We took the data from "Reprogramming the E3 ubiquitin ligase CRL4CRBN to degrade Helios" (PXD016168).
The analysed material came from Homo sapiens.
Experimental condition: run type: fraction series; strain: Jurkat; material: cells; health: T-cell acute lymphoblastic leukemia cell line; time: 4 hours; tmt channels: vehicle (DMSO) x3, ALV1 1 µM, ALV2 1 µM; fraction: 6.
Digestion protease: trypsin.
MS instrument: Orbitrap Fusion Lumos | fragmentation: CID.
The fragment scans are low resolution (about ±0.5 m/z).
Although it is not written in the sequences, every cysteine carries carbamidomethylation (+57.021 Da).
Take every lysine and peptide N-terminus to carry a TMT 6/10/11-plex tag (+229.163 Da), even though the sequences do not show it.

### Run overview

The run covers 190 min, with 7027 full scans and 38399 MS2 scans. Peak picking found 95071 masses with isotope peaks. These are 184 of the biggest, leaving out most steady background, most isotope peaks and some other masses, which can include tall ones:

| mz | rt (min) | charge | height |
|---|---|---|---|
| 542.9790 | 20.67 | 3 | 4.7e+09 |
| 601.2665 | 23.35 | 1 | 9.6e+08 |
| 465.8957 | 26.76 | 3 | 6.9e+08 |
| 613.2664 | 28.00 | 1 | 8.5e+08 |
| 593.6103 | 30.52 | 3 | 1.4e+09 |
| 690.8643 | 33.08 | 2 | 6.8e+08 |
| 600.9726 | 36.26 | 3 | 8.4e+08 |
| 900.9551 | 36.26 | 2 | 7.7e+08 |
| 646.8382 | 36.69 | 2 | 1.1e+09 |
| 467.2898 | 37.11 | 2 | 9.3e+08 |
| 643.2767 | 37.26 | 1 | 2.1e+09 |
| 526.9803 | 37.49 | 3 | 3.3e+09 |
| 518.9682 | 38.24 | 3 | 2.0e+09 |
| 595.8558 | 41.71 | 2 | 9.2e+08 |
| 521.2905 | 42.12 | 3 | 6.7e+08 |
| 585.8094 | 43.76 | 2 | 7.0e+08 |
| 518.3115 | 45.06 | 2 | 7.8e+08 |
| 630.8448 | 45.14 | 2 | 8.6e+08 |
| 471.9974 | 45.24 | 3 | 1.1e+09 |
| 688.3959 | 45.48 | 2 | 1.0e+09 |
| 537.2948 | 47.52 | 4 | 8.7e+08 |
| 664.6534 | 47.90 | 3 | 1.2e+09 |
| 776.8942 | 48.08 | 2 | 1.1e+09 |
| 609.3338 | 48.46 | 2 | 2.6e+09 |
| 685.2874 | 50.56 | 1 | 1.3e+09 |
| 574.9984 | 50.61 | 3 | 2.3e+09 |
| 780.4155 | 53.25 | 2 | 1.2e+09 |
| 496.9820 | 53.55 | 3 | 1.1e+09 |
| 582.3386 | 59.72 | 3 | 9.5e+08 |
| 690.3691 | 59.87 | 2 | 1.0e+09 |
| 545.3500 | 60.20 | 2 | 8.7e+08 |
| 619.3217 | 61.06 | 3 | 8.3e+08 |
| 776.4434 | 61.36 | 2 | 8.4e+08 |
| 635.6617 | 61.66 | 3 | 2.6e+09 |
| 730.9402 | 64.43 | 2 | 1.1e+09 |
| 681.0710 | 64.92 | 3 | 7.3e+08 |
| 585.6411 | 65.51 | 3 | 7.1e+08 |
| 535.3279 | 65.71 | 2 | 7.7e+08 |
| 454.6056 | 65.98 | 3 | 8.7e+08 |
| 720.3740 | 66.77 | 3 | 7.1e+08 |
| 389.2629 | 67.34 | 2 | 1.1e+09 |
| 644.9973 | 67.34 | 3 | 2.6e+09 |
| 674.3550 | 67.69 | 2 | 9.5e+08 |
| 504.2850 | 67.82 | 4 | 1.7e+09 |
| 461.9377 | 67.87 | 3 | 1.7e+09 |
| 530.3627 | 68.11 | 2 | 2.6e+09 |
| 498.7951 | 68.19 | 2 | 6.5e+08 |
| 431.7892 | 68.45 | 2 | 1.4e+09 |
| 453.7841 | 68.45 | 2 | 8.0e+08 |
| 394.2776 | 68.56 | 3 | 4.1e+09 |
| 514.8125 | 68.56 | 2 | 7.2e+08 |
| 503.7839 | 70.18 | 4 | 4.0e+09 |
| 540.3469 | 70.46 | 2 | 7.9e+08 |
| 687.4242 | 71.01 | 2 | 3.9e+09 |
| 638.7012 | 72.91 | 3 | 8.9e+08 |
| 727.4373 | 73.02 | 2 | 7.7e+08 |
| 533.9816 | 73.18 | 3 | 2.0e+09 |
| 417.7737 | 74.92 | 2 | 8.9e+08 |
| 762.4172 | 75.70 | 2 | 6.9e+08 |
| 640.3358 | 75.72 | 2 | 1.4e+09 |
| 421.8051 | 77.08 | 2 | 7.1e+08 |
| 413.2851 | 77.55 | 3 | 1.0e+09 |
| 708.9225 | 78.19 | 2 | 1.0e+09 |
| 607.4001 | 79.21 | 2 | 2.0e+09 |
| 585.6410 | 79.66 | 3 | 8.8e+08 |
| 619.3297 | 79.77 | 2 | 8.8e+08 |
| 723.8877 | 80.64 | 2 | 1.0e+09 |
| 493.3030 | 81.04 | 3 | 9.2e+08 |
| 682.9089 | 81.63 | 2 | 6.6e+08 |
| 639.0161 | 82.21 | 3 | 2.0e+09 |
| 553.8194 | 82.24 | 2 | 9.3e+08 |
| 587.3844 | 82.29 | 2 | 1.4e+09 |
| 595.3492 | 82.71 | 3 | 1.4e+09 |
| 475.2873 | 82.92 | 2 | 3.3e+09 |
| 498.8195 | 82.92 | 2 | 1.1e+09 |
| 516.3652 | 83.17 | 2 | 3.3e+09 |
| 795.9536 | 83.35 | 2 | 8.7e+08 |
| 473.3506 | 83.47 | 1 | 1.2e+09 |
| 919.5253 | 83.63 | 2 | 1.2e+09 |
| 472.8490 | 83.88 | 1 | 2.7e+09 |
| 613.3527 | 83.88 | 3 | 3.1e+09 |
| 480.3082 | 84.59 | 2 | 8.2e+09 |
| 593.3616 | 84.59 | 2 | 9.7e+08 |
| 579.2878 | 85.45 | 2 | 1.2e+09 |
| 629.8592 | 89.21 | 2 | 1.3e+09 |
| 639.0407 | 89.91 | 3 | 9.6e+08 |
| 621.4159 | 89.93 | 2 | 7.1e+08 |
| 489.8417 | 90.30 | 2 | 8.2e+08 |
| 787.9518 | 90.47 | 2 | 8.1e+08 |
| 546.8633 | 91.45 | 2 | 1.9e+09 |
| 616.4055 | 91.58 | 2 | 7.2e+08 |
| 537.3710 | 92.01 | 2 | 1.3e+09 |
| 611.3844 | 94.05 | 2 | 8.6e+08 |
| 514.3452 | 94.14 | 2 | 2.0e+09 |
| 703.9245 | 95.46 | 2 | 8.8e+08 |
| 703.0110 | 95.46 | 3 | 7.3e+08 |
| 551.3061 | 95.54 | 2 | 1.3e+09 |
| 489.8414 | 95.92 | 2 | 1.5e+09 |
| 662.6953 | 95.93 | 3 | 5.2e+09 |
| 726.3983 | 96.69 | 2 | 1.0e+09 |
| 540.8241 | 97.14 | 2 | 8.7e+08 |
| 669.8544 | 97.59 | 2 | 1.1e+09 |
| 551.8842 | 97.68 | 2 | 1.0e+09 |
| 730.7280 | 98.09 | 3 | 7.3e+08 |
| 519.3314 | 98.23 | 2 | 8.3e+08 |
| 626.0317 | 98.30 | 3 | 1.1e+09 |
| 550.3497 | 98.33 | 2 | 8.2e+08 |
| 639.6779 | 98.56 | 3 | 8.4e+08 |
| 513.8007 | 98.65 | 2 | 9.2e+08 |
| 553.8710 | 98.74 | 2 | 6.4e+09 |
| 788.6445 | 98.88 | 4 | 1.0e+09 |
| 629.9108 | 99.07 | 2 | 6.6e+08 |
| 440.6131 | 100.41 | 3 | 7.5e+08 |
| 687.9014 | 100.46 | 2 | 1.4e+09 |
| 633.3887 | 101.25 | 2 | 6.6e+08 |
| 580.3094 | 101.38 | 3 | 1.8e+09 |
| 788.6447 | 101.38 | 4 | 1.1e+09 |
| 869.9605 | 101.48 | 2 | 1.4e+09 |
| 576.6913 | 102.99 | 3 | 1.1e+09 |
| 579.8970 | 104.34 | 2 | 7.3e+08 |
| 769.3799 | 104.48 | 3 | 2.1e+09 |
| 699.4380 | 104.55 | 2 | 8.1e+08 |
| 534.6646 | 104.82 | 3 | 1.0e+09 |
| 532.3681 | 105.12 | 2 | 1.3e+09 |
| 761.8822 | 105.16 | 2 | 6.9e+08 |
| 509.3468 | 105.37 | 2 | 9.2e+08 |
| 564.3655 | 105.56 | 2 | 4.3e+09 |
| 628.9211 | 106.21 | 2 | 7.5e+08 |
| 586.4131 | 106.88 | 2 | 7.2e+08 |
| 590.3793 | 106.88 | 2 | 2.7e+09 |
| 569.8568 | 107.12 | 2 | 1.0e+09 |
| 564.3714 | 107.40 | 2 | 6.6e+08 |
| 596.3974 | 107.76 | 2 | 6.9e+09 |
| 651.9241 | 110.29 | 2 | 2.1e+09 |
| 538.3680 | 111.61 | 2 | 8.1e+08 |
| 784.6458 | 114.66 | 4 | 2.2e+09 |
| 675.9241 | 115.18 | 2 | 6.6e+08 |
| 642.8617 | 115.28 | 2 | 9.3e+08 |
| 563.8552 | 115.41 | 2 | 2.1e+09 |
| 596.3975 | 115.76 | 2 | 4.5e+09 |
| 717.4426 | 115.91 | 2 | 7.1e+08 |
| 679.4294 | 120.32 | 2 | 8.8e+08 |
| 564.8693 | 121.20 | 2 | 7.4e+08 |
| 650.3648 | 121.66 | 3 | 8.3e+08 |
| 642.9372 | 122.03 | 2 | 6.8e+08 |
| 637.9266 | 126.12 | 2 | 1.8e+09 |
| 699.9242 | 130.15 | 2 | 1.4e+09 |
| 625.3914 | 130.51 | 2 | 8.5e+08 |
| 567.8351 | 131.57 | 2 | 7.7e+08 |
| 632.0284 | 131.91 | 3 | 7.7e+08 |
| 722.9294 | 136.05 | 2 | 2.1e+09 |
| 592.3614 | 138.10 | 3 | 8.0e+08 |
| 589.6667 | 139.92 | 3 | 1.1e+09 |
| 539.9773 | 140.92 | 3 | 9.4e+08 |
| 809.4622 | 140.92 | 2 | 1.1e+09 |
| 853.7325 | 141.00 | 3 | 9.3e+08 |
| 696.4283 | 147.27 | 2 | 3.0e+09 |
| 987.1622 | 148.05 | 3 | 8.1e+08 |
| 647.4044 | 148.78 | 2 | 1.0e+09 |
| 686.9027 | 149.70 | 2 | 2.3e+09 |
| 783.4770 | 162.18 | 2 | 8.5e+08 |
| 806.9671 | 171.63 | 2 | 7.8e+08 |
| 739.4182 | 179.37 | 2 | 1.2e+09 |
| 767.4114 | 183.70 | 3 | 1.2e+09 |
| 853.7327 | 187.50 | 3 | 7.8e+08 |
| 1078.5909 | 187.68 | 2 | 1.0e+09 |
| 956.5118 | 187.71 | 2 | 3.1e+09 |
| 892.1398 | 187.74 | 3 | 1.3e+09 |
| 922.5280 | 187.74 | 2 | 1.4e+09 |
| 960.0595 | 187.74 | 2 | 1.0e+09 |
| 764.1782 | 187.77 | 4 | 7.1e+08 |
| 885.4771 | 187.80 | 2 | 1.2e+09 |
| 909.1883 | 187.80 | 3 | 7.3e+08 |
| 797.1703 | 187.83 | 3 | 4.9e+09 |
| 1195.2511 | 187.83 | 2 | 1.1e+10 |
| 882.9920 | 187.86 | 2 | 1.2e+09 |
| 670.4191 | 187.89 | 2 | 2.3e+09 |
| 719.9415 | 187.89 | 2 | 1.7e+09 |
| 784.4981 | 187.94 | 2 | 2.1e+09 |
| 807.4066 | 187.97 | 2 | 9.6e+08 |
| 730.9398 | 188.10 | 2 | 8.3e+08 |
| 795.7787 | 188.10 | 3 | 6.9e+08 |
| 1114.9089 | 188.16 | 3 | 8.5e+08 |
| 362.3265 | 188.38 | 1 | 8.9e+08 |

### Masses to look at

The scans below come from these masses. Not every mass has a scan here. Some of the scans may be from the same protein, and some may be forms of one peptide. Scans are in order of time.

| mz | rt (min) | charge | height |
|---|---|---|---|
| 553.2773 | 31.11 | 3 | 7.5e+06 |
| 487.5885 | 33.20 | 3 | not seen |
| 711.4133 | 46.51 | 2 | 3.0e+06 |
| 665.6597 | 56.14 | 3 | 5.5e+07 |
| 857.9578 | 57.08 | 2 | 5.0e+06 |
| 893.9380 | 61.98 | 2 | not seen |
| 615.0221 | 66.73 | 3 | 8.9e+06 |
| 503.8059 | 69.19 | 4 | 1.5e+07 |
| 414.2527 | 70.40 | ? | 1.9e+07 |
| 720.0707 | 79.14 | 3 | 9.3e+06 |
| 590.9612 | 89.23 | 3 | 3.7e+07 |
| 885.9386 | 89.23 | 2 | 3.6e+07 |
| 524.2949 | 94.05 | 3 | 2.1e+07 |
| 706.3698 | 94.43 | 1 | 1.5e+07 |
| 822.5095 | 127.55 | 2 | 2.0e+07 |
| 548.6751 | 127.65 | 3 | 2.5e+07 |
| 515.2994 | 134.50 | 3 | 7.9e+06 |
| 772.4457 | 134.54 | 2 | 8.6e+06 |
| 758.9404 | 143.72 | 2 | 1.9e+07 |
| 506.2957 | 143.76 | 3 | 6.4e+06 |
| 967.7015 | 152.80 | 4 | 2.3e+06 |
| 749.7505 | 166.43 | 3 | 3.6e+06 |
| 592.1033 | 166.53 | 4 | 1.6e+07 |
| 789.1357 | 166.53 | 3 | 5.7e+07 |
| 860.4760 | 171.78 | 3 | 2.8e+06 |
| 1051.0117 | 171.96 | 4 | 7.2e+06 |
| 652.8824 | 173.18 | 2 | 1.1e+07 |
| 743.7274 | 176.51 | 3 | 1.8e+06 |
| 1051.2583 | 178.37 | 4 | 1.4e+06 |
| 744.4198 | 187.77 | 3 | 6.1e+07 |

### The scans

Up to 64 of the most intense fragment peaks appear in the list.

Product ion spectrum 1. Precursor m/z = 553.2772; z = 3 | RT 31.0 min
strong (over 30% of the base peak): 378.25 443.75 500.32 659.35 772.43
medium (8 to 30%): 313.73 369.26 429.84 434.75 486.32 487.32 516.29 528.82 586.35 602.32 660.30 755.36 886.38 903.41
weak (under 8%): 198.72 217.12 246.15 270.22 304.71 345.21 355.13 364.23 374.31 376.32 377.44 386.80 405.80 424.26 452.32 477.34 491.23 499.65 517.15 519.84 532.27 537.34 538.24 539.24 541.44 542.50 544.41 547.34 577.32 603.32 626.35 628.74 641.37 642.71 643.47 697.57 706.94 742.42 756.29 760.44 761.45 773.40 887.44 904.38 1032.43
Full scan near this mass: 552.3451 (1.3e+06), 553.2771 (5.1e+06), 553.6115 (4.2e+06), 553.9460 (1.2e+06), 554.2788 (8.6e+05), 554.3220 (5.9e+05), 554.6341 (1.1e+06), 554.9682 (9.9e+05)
Suggested sequence: GHDSEMIGDLQAR
Assignment confidence: almost certain, 99%
Interpreted peaks:
- y2, 246.15
- y3, 374.31
- y4, 487.32
- y5, 602.32
- y6, 659.35
- y7, 772.43
- y7++, 386.80
- y8, 903.41
- y8++, 452.32
- y9, 1032.43
- b2, 424.26
- b3, 539.24
- b3++, 270.22
- b4, 626.35
- b4++, 313.73
- b5, 755.36
- b5++, 378.25
- b6, 886.38
- b6++, 443.75
- b7++, 500.32
- b8++, 528.82
- b9++, 586.35
- b10++, 642.71
- b11++, 706.94
- b12++, 742.42
- b5-H2O++, 369.26
- b6-H2O++, 434.75
- b7-H2O++, 491.23
- precursor-H2O+++, 547.34
- y5 M+1, 603.32
- y6 M+1, 660.30
- b5 M+1, 756.29
- y7 M+1, 773.40
- b6 M+1, 887.44
- y8 M+1, 904.38

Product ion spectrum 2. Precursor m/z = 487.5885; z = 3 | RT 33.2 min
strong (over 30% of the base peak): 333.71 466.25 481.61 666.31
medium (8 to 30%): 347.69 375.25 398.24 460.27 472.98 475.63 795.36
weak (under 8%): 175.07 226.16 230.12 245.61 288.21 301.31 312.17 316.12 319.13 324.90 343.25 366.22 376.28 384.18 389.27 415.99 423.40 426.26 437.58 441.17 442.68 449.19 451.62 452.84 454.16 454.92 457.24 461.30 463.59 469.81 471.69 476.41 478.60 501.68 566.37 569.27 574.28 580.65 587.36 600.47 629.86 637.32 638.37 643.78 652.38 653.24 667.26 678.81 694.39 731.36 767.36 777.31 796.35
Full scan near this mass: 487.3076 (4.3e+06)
Suggested sequence: IM(+15.99)FGTPQEHR
Assignment confidence: almost certain, 99%
Interpreted peaks:
- y2, 312.17
- y3, 441.17
- y4, 569.27
- y5, 666.31
- y5++, 333.71
- y6, 767.36
- y6++, 384.18
- b1, 343.25
- b3, 637.32
- b4, 694.39
- b4++, 347.69
- b5, 795.36
- b5++, 398.24
- b9++, 643.78
- y6-H2O++, 375.25
- precursor-H2O+++, 481.61
- y5 M+1, 667.26
- b5 M+1, 796.35

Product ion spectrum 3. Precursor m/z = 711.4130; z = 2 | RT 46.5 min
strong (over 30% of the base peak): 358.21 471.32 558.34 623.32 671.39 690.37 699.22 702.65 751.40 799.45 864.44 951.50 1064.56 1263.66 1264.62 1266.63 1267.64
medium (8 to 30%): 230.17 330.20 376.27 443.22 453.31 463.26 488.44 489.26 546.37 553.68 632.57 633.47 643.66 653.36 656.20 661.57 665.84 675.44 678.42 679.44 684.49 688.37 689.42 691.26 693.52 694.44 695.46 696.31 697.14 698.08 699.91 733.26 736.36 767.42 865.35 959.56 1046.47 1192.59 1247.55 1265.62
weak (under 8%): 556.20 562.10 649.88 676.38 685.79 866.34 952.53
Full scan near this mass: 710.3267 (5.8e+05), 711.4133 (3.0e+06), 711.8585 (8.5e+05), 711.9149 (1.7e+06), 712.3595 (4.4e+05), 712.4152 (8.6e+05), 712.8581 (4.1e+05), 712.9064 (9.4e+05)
Suggested sequence: QLSLQCSK
Assignment confidence: almost certain, 99%
Interpreted peaks:
- y1, 376.27
- y2, 463.26
- y3, 623.32
- y4, 751.40
- y5, 864.44
- y6, 951.50
- y7, 1064.56
- b1, 358.21
- b2, 471.32
- b3, 558.34
- b4, 671.39
- b5, 799.45
- b6, 959.56
- b7, 1046.47
- b2-H2O, 453.31
- b4-H2O, 653.36
- a1, 330.20
- a2, 443.22
- precursor-H2O++, 702.65
- y5 M+1, 865.35
- y6 M+1, 952.53

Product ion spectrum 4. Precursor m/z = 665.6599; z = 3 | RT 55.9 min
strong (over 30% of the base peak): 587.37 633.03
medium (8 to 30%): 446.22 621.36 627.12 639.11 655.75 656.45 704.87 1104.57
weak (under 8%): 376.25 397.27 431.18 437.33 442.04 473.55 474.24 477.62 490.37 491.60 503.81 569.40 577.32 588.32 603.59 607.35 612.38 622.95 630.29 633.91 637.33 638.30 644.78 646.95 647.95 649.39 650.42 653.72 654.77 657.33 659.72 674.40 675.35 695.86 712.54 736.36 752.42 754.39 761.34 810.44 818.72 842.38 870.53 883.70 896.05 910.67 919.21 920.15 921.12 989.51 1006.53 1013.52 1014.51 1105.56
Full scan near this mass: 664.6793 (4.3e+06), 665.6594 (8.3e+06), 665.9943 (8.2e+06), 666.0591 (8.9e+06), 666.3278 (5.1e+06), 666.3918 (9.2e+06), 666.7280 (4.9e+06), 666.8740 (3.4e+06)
Suggested sequence: no reliable match

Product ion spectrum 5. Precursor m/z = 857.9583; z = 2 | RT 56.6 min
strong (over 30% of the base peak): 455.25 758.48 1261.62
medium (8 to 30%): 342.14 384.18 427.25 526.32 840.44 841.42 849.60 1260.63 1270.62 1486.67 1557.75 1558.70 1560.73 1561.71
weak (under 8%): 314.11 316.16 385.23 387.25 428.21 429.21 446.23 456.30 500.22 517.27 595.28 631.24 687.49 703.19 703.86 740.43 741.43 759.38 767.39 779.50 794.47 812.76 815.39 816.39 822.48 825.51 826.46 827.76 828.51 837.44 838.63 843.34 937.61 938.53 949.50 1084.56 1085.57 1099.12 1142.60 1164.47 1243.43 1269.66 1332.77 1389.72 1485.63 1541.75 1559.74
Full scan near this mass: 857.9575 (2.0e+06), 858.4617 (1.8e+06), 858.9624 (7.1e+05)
Suggested sequence: PGAPSQGLFGQPSSR
Assignment confidence: more likely than not, 80%
Interpreted peaks:
- y4, 446.23
- y6, 631.24
- y12, 1260.63
- b2, 384.18
- b3, 455.25
- b6, 767.39
- b8, 937.61
- b9, 1084.56
- b11, 1269.66
- y4-NH3, 429.21
- a3, 427.25
- b2 M+1, 385.23
- b3 M+1, 456.30

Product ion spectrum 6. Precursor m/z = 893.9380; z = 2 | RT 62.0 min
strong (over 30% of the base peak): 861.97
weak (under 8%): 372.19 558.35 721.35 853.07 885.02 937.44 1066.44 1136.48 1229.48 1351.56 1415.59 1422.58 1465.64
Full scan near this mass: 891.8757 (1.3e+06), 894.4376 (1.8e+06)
Suggested sequence: AAWYSEQASIEM(+15.99)R
Assignment confidence: highly likely, 90%
Interpreted peaks:
- y11, 1415.59
- b2, 372.19
- b3, 558.35
- b4, 721.35
- b6, 937.44
- b8, 1136.48
- b11, 1465.64

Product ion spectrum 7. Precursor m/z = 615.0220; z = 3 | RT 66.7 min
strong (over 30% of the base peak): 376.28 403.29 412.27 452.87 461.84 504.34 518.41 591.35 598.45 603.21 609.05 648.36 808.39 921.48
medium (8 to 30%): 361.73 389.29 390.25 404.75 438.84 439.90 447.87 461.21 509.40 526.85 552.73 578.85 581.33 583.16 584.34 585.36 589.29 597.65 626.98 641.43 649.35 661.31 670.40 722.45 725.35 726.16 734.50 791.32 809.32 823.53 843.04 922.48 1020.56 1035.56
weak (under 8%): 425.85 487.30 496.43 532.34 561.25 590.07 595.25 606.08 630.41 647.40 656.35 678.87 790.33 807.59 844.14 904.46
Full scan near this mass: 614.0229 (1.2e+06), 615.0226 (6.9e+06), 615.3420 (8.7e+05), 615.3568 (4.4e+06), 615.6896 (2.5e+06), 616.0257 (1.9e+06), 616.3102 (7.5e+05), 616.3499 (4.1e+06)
Suggested sequence: ILEHTVLCGSQK
Assignment confidence: almost certain, 99%
Interpreted peaks:
- y1, 376.28
- y2, 504.34
- y3, 591.35
- y4, 648.36
- y5, 808.39
- y5++, 404.75
- y6, 921.48
- y6++, 461.21
- y7, 1020.56
- y8++, 561.25
- b4, 722.45
- b4++, 361.73
- b5, 823.53
- b5++, 412.27
- b7, 1035.56
- b7++, 518.41
- b8++, 598.45
- b9++, 626.98
- b10++, 670.40
- b11++, 734.50
- y2-NH3, 487.30
- y5-H2O, 790.33
- b7-H2O++, 509.40
- b8-H2O++, 589.29
- b10-H2O++, 661.31
- b11-H2O++, 725.35
- precursor-H2O+++, 609.05
- y4 M+1, 649.35
- y5 M+1, 809.32

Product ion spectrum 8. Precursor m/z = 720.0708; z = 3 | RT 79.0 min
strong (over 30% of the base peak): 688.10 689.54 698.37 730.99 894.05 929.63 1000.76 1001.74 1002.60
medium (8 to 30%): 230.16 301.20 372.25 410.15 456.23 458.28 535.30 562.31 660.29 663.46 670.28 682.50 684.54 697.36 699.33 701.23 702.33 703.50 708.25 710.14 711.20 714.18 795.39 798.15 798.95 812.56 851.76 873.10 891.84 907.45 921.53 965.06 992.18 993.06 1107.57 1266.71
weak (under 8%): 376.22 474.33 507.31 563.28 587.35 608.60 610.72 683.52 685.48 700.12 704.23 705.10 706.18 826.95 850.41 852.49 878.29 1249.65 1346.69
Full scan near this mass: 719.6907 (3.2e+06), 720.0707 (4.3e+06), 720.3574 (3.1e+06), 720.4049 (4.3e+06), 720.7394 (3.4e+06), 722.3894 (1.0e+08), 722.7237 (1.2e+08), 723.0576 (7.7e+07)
Suggested sequence: AAYYPPSQIAQLR(+14.02)PSPR
Assignment confidence: highly likely, 85%
Interpreted peaks:
- y4, 456.23
- y11, 1266.71
- y12++, 682.50
- y13++, 730.99
- y14++, 812.56
- y15++, 894.05
- y16++, 929.63
- b1, 301.20
- b2, 372.25
- b3, 535.30
- b4, 698.37
- b5, 795.39
- b8, 1107.57
- b9++, 610.72
- y7-NH3, 850.41
- y11-NH3, 1249.65
- y12-NH3, 1346.69
- a3, 507.31
- a4, 670.28
- precursor-H2O+++, 714.18
- b4 M+1, 699.33

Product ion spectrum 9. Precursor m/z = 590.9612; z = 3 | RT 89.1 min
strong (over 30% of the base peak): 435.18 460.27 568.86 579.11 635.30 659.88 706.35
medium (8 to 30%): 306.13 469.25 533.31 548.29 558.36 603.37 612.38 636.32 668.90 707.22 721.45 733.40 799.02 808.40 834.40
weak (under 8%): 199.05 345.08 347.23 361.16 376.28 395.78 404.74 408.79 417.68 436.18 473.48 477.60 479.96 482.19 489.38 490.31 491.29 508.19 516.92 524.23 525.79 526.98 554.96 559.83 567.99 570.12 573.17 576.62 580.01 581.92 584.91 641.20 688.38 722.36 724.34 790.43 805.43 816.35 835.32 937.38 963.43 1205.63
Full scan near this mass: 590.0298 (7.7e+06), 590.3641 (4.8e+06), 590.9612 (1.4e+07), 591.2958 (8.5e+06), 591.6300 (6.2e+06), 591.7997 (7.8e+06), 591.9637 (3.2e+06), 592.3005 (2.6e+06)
Relative to scan 6, the neutral mass is about 16.00 Da lighter. The peaks in common include that scan's b3, b4 and b6.
Suggested sequence: AAWYSEQASIEMR
Assignment confidence: almost certain, 99%
Interpreted peaks:
- y2, 306.13
- y3, 435.18
- y4, 548.29
- y5, 635.30
- y6, 706.35
- y7, 834.40
- y7++, 417.68
- y8, 963.43
- y8++, 482.19
- y9++, 525.79
- b3, 558.36
- b4, 721.45
- b5, 808.40
- b6, 937.38
- b6++, 469.25
- b7++, 533.31
- b8++, 568.86
- b9++, 612.38
- b10++, 668.90
- b11++, 733.40
- b12++, 799.02
- y6-H2O, 688.38
- y7-H2O, 816.35
- b6-H2O++, 460.27
- b7-H2O++, 524.23
- b8-H2O++, 559.83
- b9-H2O++, 603.37
- b10-H2O++, 659.88
- b11-H2O++, 724.34
- y3 M+1, 436.18
- y5 M+1, 636.32
- y6 M+1, 707.22
- b4 M+1, 722.36
- y7 M+1, 835.32

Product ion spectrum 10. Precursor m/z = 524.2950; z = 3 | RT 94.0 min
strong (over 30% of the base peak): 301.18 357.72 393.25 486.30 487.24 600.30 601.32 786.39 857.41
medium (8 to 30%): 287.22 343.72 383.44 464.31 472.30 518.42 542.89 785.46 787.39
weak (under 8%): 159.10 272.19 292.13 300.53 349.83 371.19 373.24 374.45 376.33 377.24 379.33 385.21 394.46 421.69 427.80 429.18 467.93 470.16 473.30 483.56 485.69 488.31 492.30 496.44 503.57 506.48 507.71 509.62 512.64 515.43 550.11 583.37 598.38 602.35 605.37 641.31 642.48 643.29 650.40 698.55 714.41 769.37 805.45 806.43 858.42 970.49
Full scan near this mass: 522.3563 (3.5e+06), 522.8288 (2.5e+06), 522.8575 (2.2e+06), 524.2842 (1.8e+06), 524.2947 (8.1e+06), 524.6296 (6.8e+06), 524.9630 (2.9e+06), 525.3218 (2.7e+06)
Suggested sequence: FSHLAWINTPR
Assignment confidence: almost certain, 99%
Interpreted peaks:
- y2, 272.19
- y3, 373.24
- y4, 487.24
- y5, 600.30
- y6, 786.39
- y7, 857.41
- y7++, 429.18
- y8, 970.49
- b2, 464.31
- b3, 601.32
- b4, 714.41
- b4++, 357.72
- b5, 785.46
- b5++, 393.25
- b7++, 542.89
- b9++, 650.40
- precursor-H2O+++, 518.42
- immonium W, 159.10
- y4 M+1, 488.31
- b3 M+1, 602.35
- y6 M+1, 787.39
- y7 M+1, 858.42

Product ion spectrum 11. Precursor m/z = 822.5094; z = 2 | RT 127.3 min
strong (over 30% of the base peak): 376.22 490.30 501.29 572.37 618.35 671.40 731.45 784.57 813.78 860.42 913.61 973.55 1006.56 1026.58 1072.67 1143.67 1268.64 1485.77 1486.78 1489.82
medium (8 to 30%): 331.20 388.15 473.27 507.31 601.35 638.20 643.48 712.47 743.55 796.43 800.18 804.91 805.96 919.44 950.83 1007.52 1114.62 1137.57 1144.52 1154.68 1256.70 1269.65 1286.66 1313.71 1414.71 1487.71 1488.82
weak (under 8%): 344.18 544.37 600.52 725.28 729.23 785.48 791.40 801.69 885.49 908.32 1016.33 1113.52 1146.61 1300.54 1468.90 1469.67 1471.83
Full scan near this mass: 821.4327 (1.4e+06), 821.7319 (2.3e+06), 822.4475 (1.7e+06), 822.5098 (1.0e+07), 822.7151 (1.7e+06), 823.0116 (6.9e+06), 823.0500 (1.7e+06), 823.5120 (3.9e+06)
Suggested sequence: TGLAVLELQNK
Assignment confidence: almost certain, 99%
Interpreted peaks:
- y1, 376.22
- y2, 490.30
- y3, 618.35
- y4, 731.45
- y5, 860.42
- y6, 973.55
- y7, 1072.67
- y8, 1143.67
- y9, 1256.70
- y10, 1313.71
- b1, 331.20
- b2, 388.15
- b3, 501.29
- b4, 572.37
- b5, 671.40
- b6, 784.57
- b7, 913.61
- b8, 1026.58
- b9, 1154.68
- b10, 1268.64
- y3-NH3, 601.35
- b9-NH3, 1137.57
- a4, 544.37
- a7, 885.49
- a3 or y2-NH3, 473.27
- precursor-H2O++, 813.78
- b6 M+1, 785.48
- y8 M+1, 1144.52
- b10 M+1, 1269.65

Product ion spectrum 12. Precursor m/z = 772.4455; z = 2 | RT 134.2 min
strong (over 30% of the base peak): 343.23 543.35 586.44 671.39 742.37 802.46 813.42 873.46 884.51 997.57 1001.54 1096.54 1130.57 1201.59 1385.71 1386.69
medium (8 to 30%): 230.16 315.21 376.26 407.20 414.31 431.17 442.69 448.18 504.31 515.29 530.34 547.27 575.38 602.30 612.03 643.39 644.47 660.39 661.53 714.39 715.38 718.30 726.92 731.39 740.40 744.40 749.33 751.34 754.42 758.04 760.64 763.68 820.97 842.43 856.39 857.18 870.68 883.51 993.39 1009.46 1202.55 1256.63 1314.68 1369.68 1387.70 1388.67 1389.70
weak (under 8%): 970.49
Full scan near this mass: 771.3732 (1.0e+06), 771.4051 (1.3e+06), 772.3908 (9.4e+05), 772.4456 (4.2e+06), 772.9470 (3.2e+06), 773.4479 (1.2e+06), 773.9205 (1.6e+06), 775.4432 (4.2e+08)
Suggested sequence: LAEQAAAIVCLR
Assignment confidence: almost certain, 99%
Interpreted peaks:
- y3, 448.18
- y4, 547.27
- y5, 660.39
- y6, 731.39
- y7, 802.46
- y8, 873.46
- y9, 1001.54
- y10, 1130.57
- y11, 1201.59
- b1, 343.23
- b2, 414.31
- b3, 543.35
- b4, 671.39
- b5, 742.37
- b6, 813.42
- b7, 884.51
- b8, 997.57
- b9, 1096.54
- b10, 1256.63
- b11, 1369.68
- y3-NH3, 431.17
- y4-NH3, 530.34
- a1, 315.21
- a3, 515.29
- a4 or y5-NH3, 643.39
- a5 or y6-NH3, 714.39
- precursor-H2O++, 763.68
- y11 M+1, 1202.55

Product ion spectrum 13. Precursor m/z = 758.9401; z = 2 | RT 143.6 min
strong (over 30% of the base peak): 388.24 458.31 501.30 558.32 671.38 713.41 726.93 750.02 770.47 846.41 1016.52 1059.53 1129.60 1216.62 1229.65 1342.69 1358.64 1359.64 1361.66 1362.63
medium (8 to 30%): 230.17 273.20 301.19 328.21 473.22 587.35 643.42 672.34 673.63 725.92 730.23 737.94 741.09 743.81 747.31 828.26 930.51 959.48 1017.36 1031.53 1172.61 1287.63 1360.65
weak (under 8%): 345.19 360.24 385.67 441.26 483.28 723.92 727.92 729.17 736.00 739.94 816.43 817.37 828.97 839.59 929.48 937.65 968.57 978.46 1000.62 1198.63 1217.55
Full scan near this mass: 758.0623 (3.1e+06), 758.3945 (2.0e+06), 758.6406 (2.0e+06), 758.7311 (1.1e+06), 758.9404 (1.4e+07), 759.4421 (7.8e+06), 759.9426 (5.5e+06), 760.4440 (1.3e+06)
Suggested sequence: ASLGLVCEIGLR
Assignment confidence: almost certain, 99%
Interpreted peaks:
- y3, 345.19
- y4, 458.31
- y5, 587.35
- y6, 747.31
- y7, 846.41
- y8, 959.48
- y9, 1016.52
- y10, 1129.60
- y11, 1216.62
- b1, 301.19
- b2, 388.24
- b3, 501.30
- b4, 558.32
- b5, 671.38
- b6, 770.47
- b7, 930.51
- b8, 1059.53
- b9, 1172.61
- b10, 1229.65
- b11, 1342.69
- y3-NH3, 328.21
- y4-NH3, 441.26
- y6-NH3, 730.23
- y11-H2O, 1198.63
- b3-H2O, 483.28
- a1, 273.20
- a2, 360.24
- a3, 473.22
- a5, 643.42
- a8, 1031.53
- precursor-H2O++, 750.02
- b5 M+1, 672.34
- y9 M+1, 1017.36
- y11 M+1, 1217.55

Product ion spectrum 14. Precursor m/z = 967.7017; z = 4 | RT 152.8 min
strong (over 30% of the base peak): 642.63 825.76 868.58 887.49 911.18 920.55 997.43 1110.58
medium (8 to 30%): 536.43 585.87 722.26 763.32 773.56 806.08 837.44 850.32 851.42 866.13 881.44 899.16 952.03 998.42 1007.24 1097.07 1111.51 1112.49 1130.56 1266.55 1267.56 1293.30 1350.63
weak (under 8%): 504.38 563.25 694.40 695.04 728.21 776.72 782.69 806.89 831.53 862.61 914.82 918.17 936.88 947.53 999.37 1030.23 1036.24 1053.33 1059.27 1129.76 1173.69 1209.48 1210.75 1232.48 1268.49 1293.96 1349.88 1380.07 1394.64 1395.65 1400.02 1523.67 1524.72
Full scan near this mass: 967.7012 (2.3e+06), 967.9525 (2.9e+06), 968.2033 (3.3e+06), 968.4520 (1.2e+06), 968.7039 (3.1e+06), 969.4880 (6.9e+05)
Suggested sequence: TGGM(+15.99)SASPHVLPDDSHMDTYEQGVLFSSLCLDR
Assignment confidence: almost certain, 99%
Interpreted peaks:
- y4, 563.25
- y6, 763.32
- y7, 850.32
- y8, 997.43
- y9, 1110.58
- y10, 1209.48
- y11, 1266.55
- y12, 1394.64
- y13, 1523.67
- y16++, 952.03
- y19++, 1129.76
- y22++, 1293.30
- b7, 837.44
- b9++, 536.43
- b10++, 585.87
- b11++, 642.63
- b14++, 806.08
- b21+++, 825.76
- b23+++, 887.49
- a6 or b19-H2O+++, 722.26
- y7 M+1, 851.42
- y8 M+1, 998.42
- y9 M+1, 1111.51
- y11 M+1, 1267.56

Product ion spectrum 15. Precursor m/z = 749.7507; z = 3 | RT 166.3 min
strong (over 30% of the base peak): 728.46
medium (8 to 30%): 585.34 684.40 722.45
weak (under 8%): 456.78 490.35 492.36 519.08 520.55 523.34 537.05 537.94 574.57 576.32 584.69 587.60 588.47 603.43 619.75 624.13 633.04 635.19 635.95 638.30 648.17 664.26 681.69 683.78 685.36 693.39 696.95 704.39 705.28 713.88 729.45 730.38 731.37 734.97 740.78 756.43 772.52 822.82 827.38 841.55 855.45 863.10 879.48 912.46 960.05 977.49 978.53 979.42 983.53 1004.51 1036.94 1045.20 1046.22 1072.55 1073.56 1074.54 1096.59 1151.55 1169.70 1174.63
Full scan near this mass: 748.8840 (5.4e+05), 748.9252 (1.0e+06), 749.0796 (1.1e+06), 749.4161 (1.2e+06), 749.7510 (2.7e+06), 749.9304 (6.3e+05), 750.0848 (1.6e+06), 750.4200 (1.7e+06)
Suggested sequence: VLNEAVGALM(+15.99)YHTITLTR
Assignment confidence: almost certain, 99%
Interpreted peaks:
- y4, 490.35
- y5, 603.43
- y6, 704.39
- y7, 841.55
- y8, 1004.51
- y9, 1151.55
- b5, 756.43
- b6, 855.45
- b7, 912.46
- b8, 983.53
- b9, 1096.59
- b14++, 879.48
- y5-H2O, 585.34
- a5, 728.46
- y6 M+1, 705.28

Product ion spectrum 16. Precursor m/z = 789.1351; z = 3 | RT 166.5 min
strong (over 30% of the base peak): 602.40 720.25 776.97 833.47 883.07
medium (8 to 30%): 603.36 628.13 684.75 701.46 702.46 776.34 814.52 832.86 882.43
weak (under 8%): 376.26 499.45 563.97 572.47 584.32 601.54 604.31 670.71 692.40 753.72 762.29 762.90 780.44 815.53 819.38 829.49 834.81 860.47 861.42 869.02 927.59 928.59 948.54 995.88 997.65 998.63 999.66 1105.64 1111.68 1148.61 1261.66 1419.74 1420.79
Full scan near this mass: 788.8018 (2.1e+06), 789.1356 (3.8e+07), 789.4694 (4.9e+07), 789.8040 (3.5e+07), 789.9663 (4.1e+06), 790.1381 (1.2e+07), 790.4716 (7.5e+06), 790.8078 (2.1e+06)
Suggested sequence: VLSYPAHEQIALLVPEK
Assignment confidence: almost certain, 99%
Interpreted peaks:
- y1, 376.26
- y3, 602.40
- y4, 701.46
- y5, 814.52
- y6, 927.59
- y7, 998.63
- y8, 1111.68
- b4, 692.40
- b6, 860.47
- b8++, 563.97
- b9++, 628.13
- b11++, 720.25
- b12++, 776.34
- b13++, 833.47
- b14++, 882.43
- b10++ or y10++, 684.75
- y3 M+1, 603.36
- y4 M+1, 702.46
- y5 M+1, 815.53
- y6 M+1, 928.59
- y7 M+1, 999.66

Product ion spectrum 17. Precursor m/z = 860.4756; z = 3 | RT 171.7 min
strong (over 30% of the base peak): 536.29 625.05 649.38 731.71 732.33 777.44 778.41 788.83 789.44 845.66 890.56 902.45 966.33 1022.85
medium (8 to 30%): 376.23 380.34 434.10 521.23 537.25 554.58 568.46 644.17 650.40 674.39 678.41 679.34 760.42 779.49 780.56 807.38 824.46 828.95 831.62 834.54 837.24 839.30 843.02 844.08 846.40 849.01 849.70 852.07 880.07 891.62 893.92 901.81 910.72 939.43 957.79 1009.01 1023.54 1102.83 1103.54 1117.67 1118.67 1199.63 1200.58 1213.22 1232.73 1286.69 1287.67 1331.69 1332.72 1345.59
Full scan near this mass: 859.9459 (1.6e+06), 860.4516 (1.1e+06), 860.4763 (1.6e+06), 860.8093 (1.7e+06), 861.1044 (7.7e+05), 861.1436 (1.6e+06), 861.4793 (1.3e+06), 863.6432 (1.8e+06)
Suggested sequence: RETYCPVIVDNLIQLCK
Assignment confidence: almost certain, 99%
Interpreted peaks:
- y1, 376.23
- y2, 536.29
- y3, 649.38
- y4, 777.44
- y5, 890.56
- y7, 1117.67
- y8, 1232.73
- y9, 1331.69
- b5, 939.43
- b7++, 568.46
- b8++, 625.05
- b9++, 674.39
- b10++, 732.33
- b11++, 788.83
- b12++, 845.66
- b13++, 902.45
- b14++, 966.33
- b15++, 1022.85
- b16++, 1102.83
- y4-NH3, 760.42
- y2 M+1, 537.25
- y3 M+1, 650.40
- y4 M+1, 778.41
- y5 M+1, 891.62
- y7 M+1, 1118.67
- y9 M+1, 1332.72

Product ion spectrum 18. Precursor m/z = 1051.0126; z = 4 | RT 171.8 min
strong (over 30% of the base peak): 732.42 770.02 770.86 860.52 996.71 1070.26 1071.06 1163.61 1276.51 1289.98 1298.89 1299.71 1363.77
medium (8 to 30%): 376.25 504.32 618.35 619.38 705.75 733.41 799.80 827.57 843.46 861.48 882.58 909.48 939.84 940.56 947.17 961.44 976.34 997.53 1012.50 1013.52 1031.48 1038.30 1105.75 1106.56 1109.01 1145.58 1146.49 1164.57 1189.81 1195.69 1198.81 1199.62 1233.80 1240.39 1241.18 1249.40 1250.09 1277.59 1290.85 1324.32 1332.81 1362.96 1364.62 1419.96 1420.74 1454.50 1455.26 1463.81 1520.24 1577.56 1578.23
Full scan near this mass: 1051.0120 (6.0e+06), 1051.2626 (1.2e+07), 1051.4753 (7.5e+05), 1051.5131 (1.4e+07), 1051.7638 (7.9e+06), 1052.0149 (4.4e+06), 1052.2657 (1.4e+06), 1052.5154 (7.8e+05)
Suggested sequence: ENGIHEEQDQEPQDLFADATVELSLDSTQNNQK
Assignment confidence: almost certain, 99%
Interpreted peaks:
- y1, 376.25
- y2, 504.32
- y3, 618.35
- y4, 732.42
- y5, 860.52
- y6, 961.44
- y8, 1163.61
- y9, 1276.51
- y10, 1363.77
- b6, 909.48
- b11++, 770.02
- b13++, 882.58
- b16++, 1070.26
- b19++, 1198.81
- b20++, 1249.40
- b21++, 1298.89
- b23++, 1419.96
- b26++, 1577.56
- y5-NH3, 843.46
- y8-H2O, 1145.58
- b19-H2O++, 1189.81
- y16++ or b15++, 996.71
- y18++ or b17++, 1105.75
- y3 M+1, 619.38
- y4 M+1, 733.41
- y5 M+1, 861.48
- y8 M+1, 1164.57
- y9 M+1, 1277.59
- y10 M+1, 1364.62

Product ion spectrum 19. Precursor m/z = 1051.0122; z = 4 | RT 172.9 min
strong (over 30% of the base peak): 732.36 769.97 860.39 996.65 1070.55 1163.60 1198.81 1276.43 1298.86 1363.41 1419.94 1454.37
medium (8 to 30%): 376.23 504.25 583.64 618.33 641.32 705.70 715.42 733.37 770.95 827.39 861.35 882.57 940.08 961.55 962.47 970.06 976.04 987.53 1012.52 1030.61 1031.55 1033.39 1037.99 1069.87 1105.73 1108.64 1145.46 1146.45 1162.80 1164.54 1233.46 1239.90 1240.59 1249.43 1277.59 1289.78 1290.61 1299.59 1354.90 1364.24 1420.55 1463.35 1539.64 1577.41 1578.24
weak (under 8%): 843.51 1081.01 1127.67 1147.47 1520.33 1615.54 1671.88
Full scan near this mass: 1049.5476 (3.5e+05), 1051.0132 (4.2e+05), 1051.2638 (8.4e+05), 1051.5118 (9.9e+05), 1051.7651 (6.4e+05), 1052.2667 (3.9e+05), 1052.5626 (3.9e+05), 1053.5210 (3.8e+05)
The same precursor as scan 18. Recurring here: scan 18's y1, y2, y3, y4, y5, y6, y8 and y9.
Suggested sequence: ENGIHEEQDQEPQDLFADATVELSLDSTQNNQK
Assignment confidence: almost certain, 99%
Interpreted peaks:
- y1, 376.23
- y2, 504.25
- y3, 618.33
- y4, 732.36
- y5, 860.39
- y6, 961.55
- y8, 1163.60
- y9, 1276.43
- b8++, 583.64
- b9++, 641.32
- b11++, 769.97
- b13++, 882.57
- b14++, 940.08
- b16++, 1069.87
- b19++, 1198.81
- b20++, 1249.43
- b21++, 1298.86
- b23++, 1419.94
- b24++, 1463.35
- b26++, 1577.41
- y4-NH3, 715.42
- y5-NH3, 843.51
- y8-H2O, 1145.46
- y8-NH3, 1146.45
- b21-H2O++, 1289.78
- b24-H2O++, 1454.37
- y16-H2O++ or b15-H2O++, 987.53
- y16++ or b15++, 996.65
- y18++ or b17++, 1105.73
- b22++ or y10, 1363.41
- y4 M+1, 733.37
- y5 M+1, 861.35
- y8-NH3 M+1, 1147.47
- y8 M+1, 1164.54
- y9 M+1, 1277.59

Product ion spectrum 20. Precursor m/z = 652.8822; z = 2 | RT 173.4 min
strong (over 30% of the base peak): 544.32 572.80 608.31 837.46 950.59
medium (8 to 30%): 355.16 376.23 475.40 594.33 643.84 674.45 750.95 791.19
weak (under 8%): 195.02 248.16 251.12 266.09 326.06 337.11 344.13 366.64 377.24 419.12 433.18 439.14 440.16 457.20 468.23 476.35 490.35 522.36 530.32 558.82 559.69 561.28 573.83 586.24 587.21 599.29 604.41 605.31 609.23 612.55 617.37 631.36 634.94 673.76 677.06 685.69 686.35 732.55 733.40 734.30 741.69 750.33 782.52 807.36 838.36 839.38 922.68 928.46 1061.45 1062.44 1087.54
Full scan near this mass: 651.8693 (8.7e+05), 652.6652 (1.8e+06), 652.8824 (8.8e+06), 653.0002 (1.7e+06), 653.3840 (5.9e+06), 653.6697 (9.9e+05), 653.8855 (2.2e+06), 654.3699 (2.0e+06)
Suggested sequence: FLALYLHGAA
Assignment confidence: almost certain, 99%
Interpreted peaks:
- y4, 355.16
- y5, 468.23
- y6, 631.36
- b1, 377.24
- b2, 490.35
- b3, 561.28
- b4, 674.45
- b5, 837.46
- b6, 950.59
- b7++, 544.32
- b8++, 572.80
- b9++, 608.31
- a6, 922.68
- precursor-H2O++, 643.84
- b5 M+1, 838.36

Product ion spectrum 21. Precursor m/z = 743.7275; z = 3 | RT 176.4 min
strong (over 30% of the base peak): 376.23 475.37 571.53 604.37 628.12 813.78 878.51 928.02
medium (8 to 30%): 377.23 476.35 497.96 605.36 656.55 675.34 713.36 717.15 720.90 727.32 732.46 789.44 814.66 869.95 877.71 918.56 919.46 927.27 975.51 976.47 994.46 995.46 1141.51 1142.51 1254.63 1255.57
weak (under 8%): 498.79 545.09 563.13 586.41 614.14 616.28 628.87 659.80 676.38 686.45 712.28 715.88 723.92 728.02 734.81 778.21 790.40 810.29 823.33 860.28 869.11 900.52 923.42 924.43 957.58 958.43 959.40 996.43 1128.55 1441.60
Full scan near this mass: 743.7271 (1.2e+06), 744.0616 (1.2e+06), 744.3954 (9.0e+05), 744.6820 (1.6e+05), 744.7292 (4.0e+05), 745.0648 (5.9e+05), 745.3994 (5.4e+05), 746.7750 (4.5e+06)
Suggested sequence: M(+15.99)TSNMLAFLGENAEVK
Assignment confidence: about even, 60%
Could also be: MTSNM(+15.99)LAFLGENAEVK (about even, 40%)
The fragments leave the site open.
Interpreted peaks, taking the likeliest candidate:
- y1, 376.23
- y2, 475.37
- y3, 604.37
- y4, 675.34
- y5, 789.44
- y7, 975.51
- y8++, 545.09
- b5, 810.29
- b6, 923.42
- b7, 994.46
- b7++, 497.96
- b8, 1141.51
- b8++, 571.53
- b9, 1254.63
- b9++, 628.12
- b10++, 656.55
- b11++, 720.90
- b13++, 813.78
- b14++, 877.71
- y3-H2O, 586.41
- y6-H2O, 900.52
- y7-H2O, 957.58
- y7-NH3, 958.43
- y6 or b15-H2O++, 918.56
- y15++ or b15++, 927.27
- y2 M+1, 476.35
- y3 M+1, 605.36
- y4 M+1, 676.38
- y5 M+1, 790.40
- b6 M+1, 924.43
- y7-NH3 M+1, 959.40
- b7 M+1, 995.46

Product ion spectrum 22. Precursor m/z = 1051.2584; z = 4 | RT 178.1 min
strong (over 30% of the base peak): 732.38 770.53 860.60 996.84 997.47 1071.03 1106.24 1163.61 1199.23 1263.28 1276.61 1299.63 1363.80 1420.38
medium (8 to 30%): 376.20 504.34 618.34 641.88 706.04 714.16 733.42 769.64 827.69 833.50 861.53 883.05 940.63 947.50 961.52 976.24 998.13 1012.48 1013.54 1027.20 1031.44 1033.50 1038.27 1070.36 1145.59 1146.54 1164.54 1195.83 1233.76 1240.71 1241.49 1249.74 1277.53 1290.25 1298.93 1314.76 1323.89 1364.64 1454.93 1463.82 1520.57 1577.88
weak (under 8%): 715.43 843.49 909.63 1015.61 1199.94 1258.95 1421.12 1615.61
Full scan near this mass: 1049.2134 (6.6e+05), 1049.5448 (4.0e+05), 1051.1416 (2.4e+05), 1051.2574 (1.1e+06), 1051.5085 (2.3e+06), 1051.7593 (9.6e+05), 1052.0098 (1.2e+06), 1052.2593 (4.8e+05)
Compared with scan 18, the neutral mass is about 0.98 Da heavier. Recurring here: scan 18's y1, y2, y3, y4, y5, y6, y8 and y9.
Suggested sequence: EN(+0.98)GIHEEQDQEPQDLFADATVELSLDSTQNNQK
Assignment confidence: more likely than not, 75%
Could also be: ENGIHEEQ(+0.98)DQEPQDLFADATVELSLDSTQNNQK (less likely, 10%)
The fragments leave the site open.
Interpreted peaks, taking the likeliest candidate:
- y1, 376.20
- y2, 504.34
- y3, 618.34
- y4, 732.38
- y5, 860.60
- y6, 961.52
- y8, 1163.61
- y9, 1276.61
- y16++, 996.84
- b9++, 641.88
- b10++, 706.04
- b11++, 770.53
- b13++, 883.05
- b14++, 940.63
- b16++, 1070.36
- b17++, 1106.24
- b19++, 1199.23
- b20++, 1249.74
- b21++, 1298.93
- b23++, 1420.38
- b24++, 1463.82
- b25++, 1520.57
- b26++, 1577.88
- y4-NH3, 715.43
- y5-NH3, 843.49
- y7-NH3, 1031.44
- y8-H2O, 1145.59
- y8-NH3, 1146.54
- b20-H2O++, 1240.71
- b21-H2O++, 1290.25
- b24-H2O++, 1454.93
- y10 or b22++, 1363.80
- y4 M+1, 733.42
- y5 M+1, 861.53
- y8 M+1, 1164.54
- y9 M+1, 1277.53

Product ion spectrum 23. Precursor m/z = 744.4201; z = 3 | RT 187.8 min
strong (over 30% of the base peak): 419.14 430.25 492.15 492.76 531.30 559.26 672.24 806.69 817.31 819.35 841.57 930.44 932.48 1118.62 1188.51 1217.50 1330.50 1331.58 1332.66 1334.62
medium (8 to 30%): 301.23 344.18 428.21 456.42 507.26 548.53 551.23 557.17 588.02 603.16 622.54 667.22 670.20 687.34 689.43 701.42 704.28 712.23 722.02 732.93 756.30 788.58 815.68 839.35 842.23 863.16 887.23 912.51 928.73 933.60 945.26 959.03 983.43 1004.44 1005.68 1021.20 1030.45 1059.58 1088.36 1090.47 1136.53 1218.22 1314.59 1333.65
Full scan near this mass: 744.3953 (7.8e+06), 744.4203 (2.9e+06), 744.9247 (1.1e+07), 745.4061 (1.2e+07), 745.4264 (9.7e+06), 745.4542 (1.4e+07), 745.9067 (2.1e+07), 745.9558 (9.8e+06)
Compared with scan 15, the neutral mass is about 15.99 Da lighter. The peaks in common include scan 15's b5, b7, b8, y5, y6, y7 and y8.
Suggested sequence: VLNEAVGALMYHTITLTR
Assignment confidence: highly likely, 90%
Interpreted peaks:
- y5, 603.16
- y6, 704.28
- y7, 841.57
- y8, 1004.44
- y13+++, 492.76
- b5, 756.30
- b7, 912.51
- b8, 983.43
- a1, 301.23
- y15+++ or y9-H2O++, 559.26

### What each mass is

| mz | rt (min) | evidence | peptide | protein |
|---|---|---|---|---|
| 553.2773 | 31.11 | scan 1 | GHDSEMIGDLQAR | ROCK1 |
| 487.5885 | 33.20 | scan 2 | IM(+15.99)FGTPQEHR | NCOA5 |
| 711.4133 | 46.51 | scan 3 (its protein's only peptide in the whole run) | QLSLQCSK | SH3BP5 (rests on one peptide) |
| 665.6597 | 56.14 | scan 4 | unassigned | - |
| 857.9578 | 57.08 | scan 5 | PGAPSQGLFGQPSSR (uncertain) | NCOA5, if the peptide is right |
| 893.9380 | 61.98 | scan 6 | AAWYSEQASIEM(+15.99)R | CTBP1 |
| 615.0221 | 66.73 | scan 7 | ILEHTVLCGSQK | PITRM1 |
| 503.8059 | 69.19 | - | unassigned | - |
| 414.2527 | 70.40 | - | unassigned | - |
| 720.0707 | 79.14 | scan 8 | AAYYPPSQIAQLR(+14.02)PSPR | PABPC1 |
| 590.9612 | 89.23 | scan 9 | AAWYSEQASIEMR | CTBP1 |
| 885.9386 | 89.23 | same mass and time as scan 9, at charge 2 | AAWYSEQASIEMR | CTBP1 |
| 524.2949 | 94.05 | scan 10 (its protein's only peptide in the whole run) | FSHLAWINTPR | PRDX3 (rests on one peptide) |
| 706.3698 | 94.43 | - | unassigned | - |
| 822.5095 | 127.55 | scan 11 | TGLAVLELQNK | SBNO1 |
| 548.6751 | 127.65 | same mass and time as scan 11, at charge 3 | TGLAVLELQNK | SBNO1 |
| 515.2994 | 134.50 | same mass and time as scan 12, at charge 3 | LAEQAAAIVCLR | DUS2 |
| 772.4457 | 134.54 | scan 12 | LAEQAAAIVCLR | DUS2 |
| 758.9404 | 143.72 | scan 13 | ASLGLVCEIGLR | SBNO1 |
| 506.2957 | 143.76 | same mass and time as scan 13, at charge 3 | ASLGLVCEIGLR | SBNO1 |
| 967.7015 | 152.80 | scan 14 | TGGM(+15.99)SASPHVLPDDSHMDTYEQGVLFSSLCLDR | PITRM1 |
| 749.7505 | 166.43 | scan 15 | VLNEAVGALM(+15.99)YHTITLTR | CTBP1 |
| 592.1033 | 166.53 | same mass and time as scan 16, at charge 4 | VLSYPAHEQIALLVPEK | ERAP2 |
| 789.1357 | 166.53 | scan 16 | VLSYPAHEQIALLVPEK | ERAP2 |
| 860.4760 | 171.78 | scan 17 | RETYCPVIVDNLIQLCK | MRPL37 |
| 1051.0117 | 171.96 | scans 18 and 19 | ENGIHEEQDQEPQDLFADATVELSLDSTQNNQK | SNX1 |
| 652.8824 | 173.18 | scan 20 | FLALYLHGAA | MRPL37 |
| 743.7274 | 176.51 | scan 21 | M(+15.99)TSNMLAFLGENAEVK (site uncertain) | ERAP2 |
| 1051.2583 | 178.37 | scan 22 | EN(+0.98)GIHEEQDQEPQDLFADATVELSLDSTQNNQK (uncertain) | SNX1, if the peptide is right |
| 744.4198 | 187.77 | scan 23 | VLNEAVGALMYHTITLTR | CTBP1 |

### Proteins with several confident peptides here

- Scans 6, 9, 15 and 23: 2 peptides of C-terminal-binding protein 1 (CTBP1, Q13363). These scans cover residues 66-83 and 316-328 of its 440 residues.
- Scans 7 and 14: 2 peptides of Presequence protease, mitochondrial (PITRM1, Q5JRX3). These scans cover residues 105-116 and 643-675 of its 1037 residues.
- Scans 11 and 13: 2 peptides of Protein strawberry notch homolog 1 (SBNO1, A3KN83). These scans cover residues 455-465 and 1289-1300 of its 1393 residues.
- Scans 16 and 21: 2 peptides of Endoplasmic reticulum aminopeptidase 2 (ERAP2, Q6P179). These scans cover residues 139-155 and 520-535 of its 960 residues.
- Scans 17 and 20: 2 peptides of Large ribosomal subunit protein mL37 (MRPL37, Q9BZE1). These scans cover residues 173-189 and 414-423 of its 423 residues.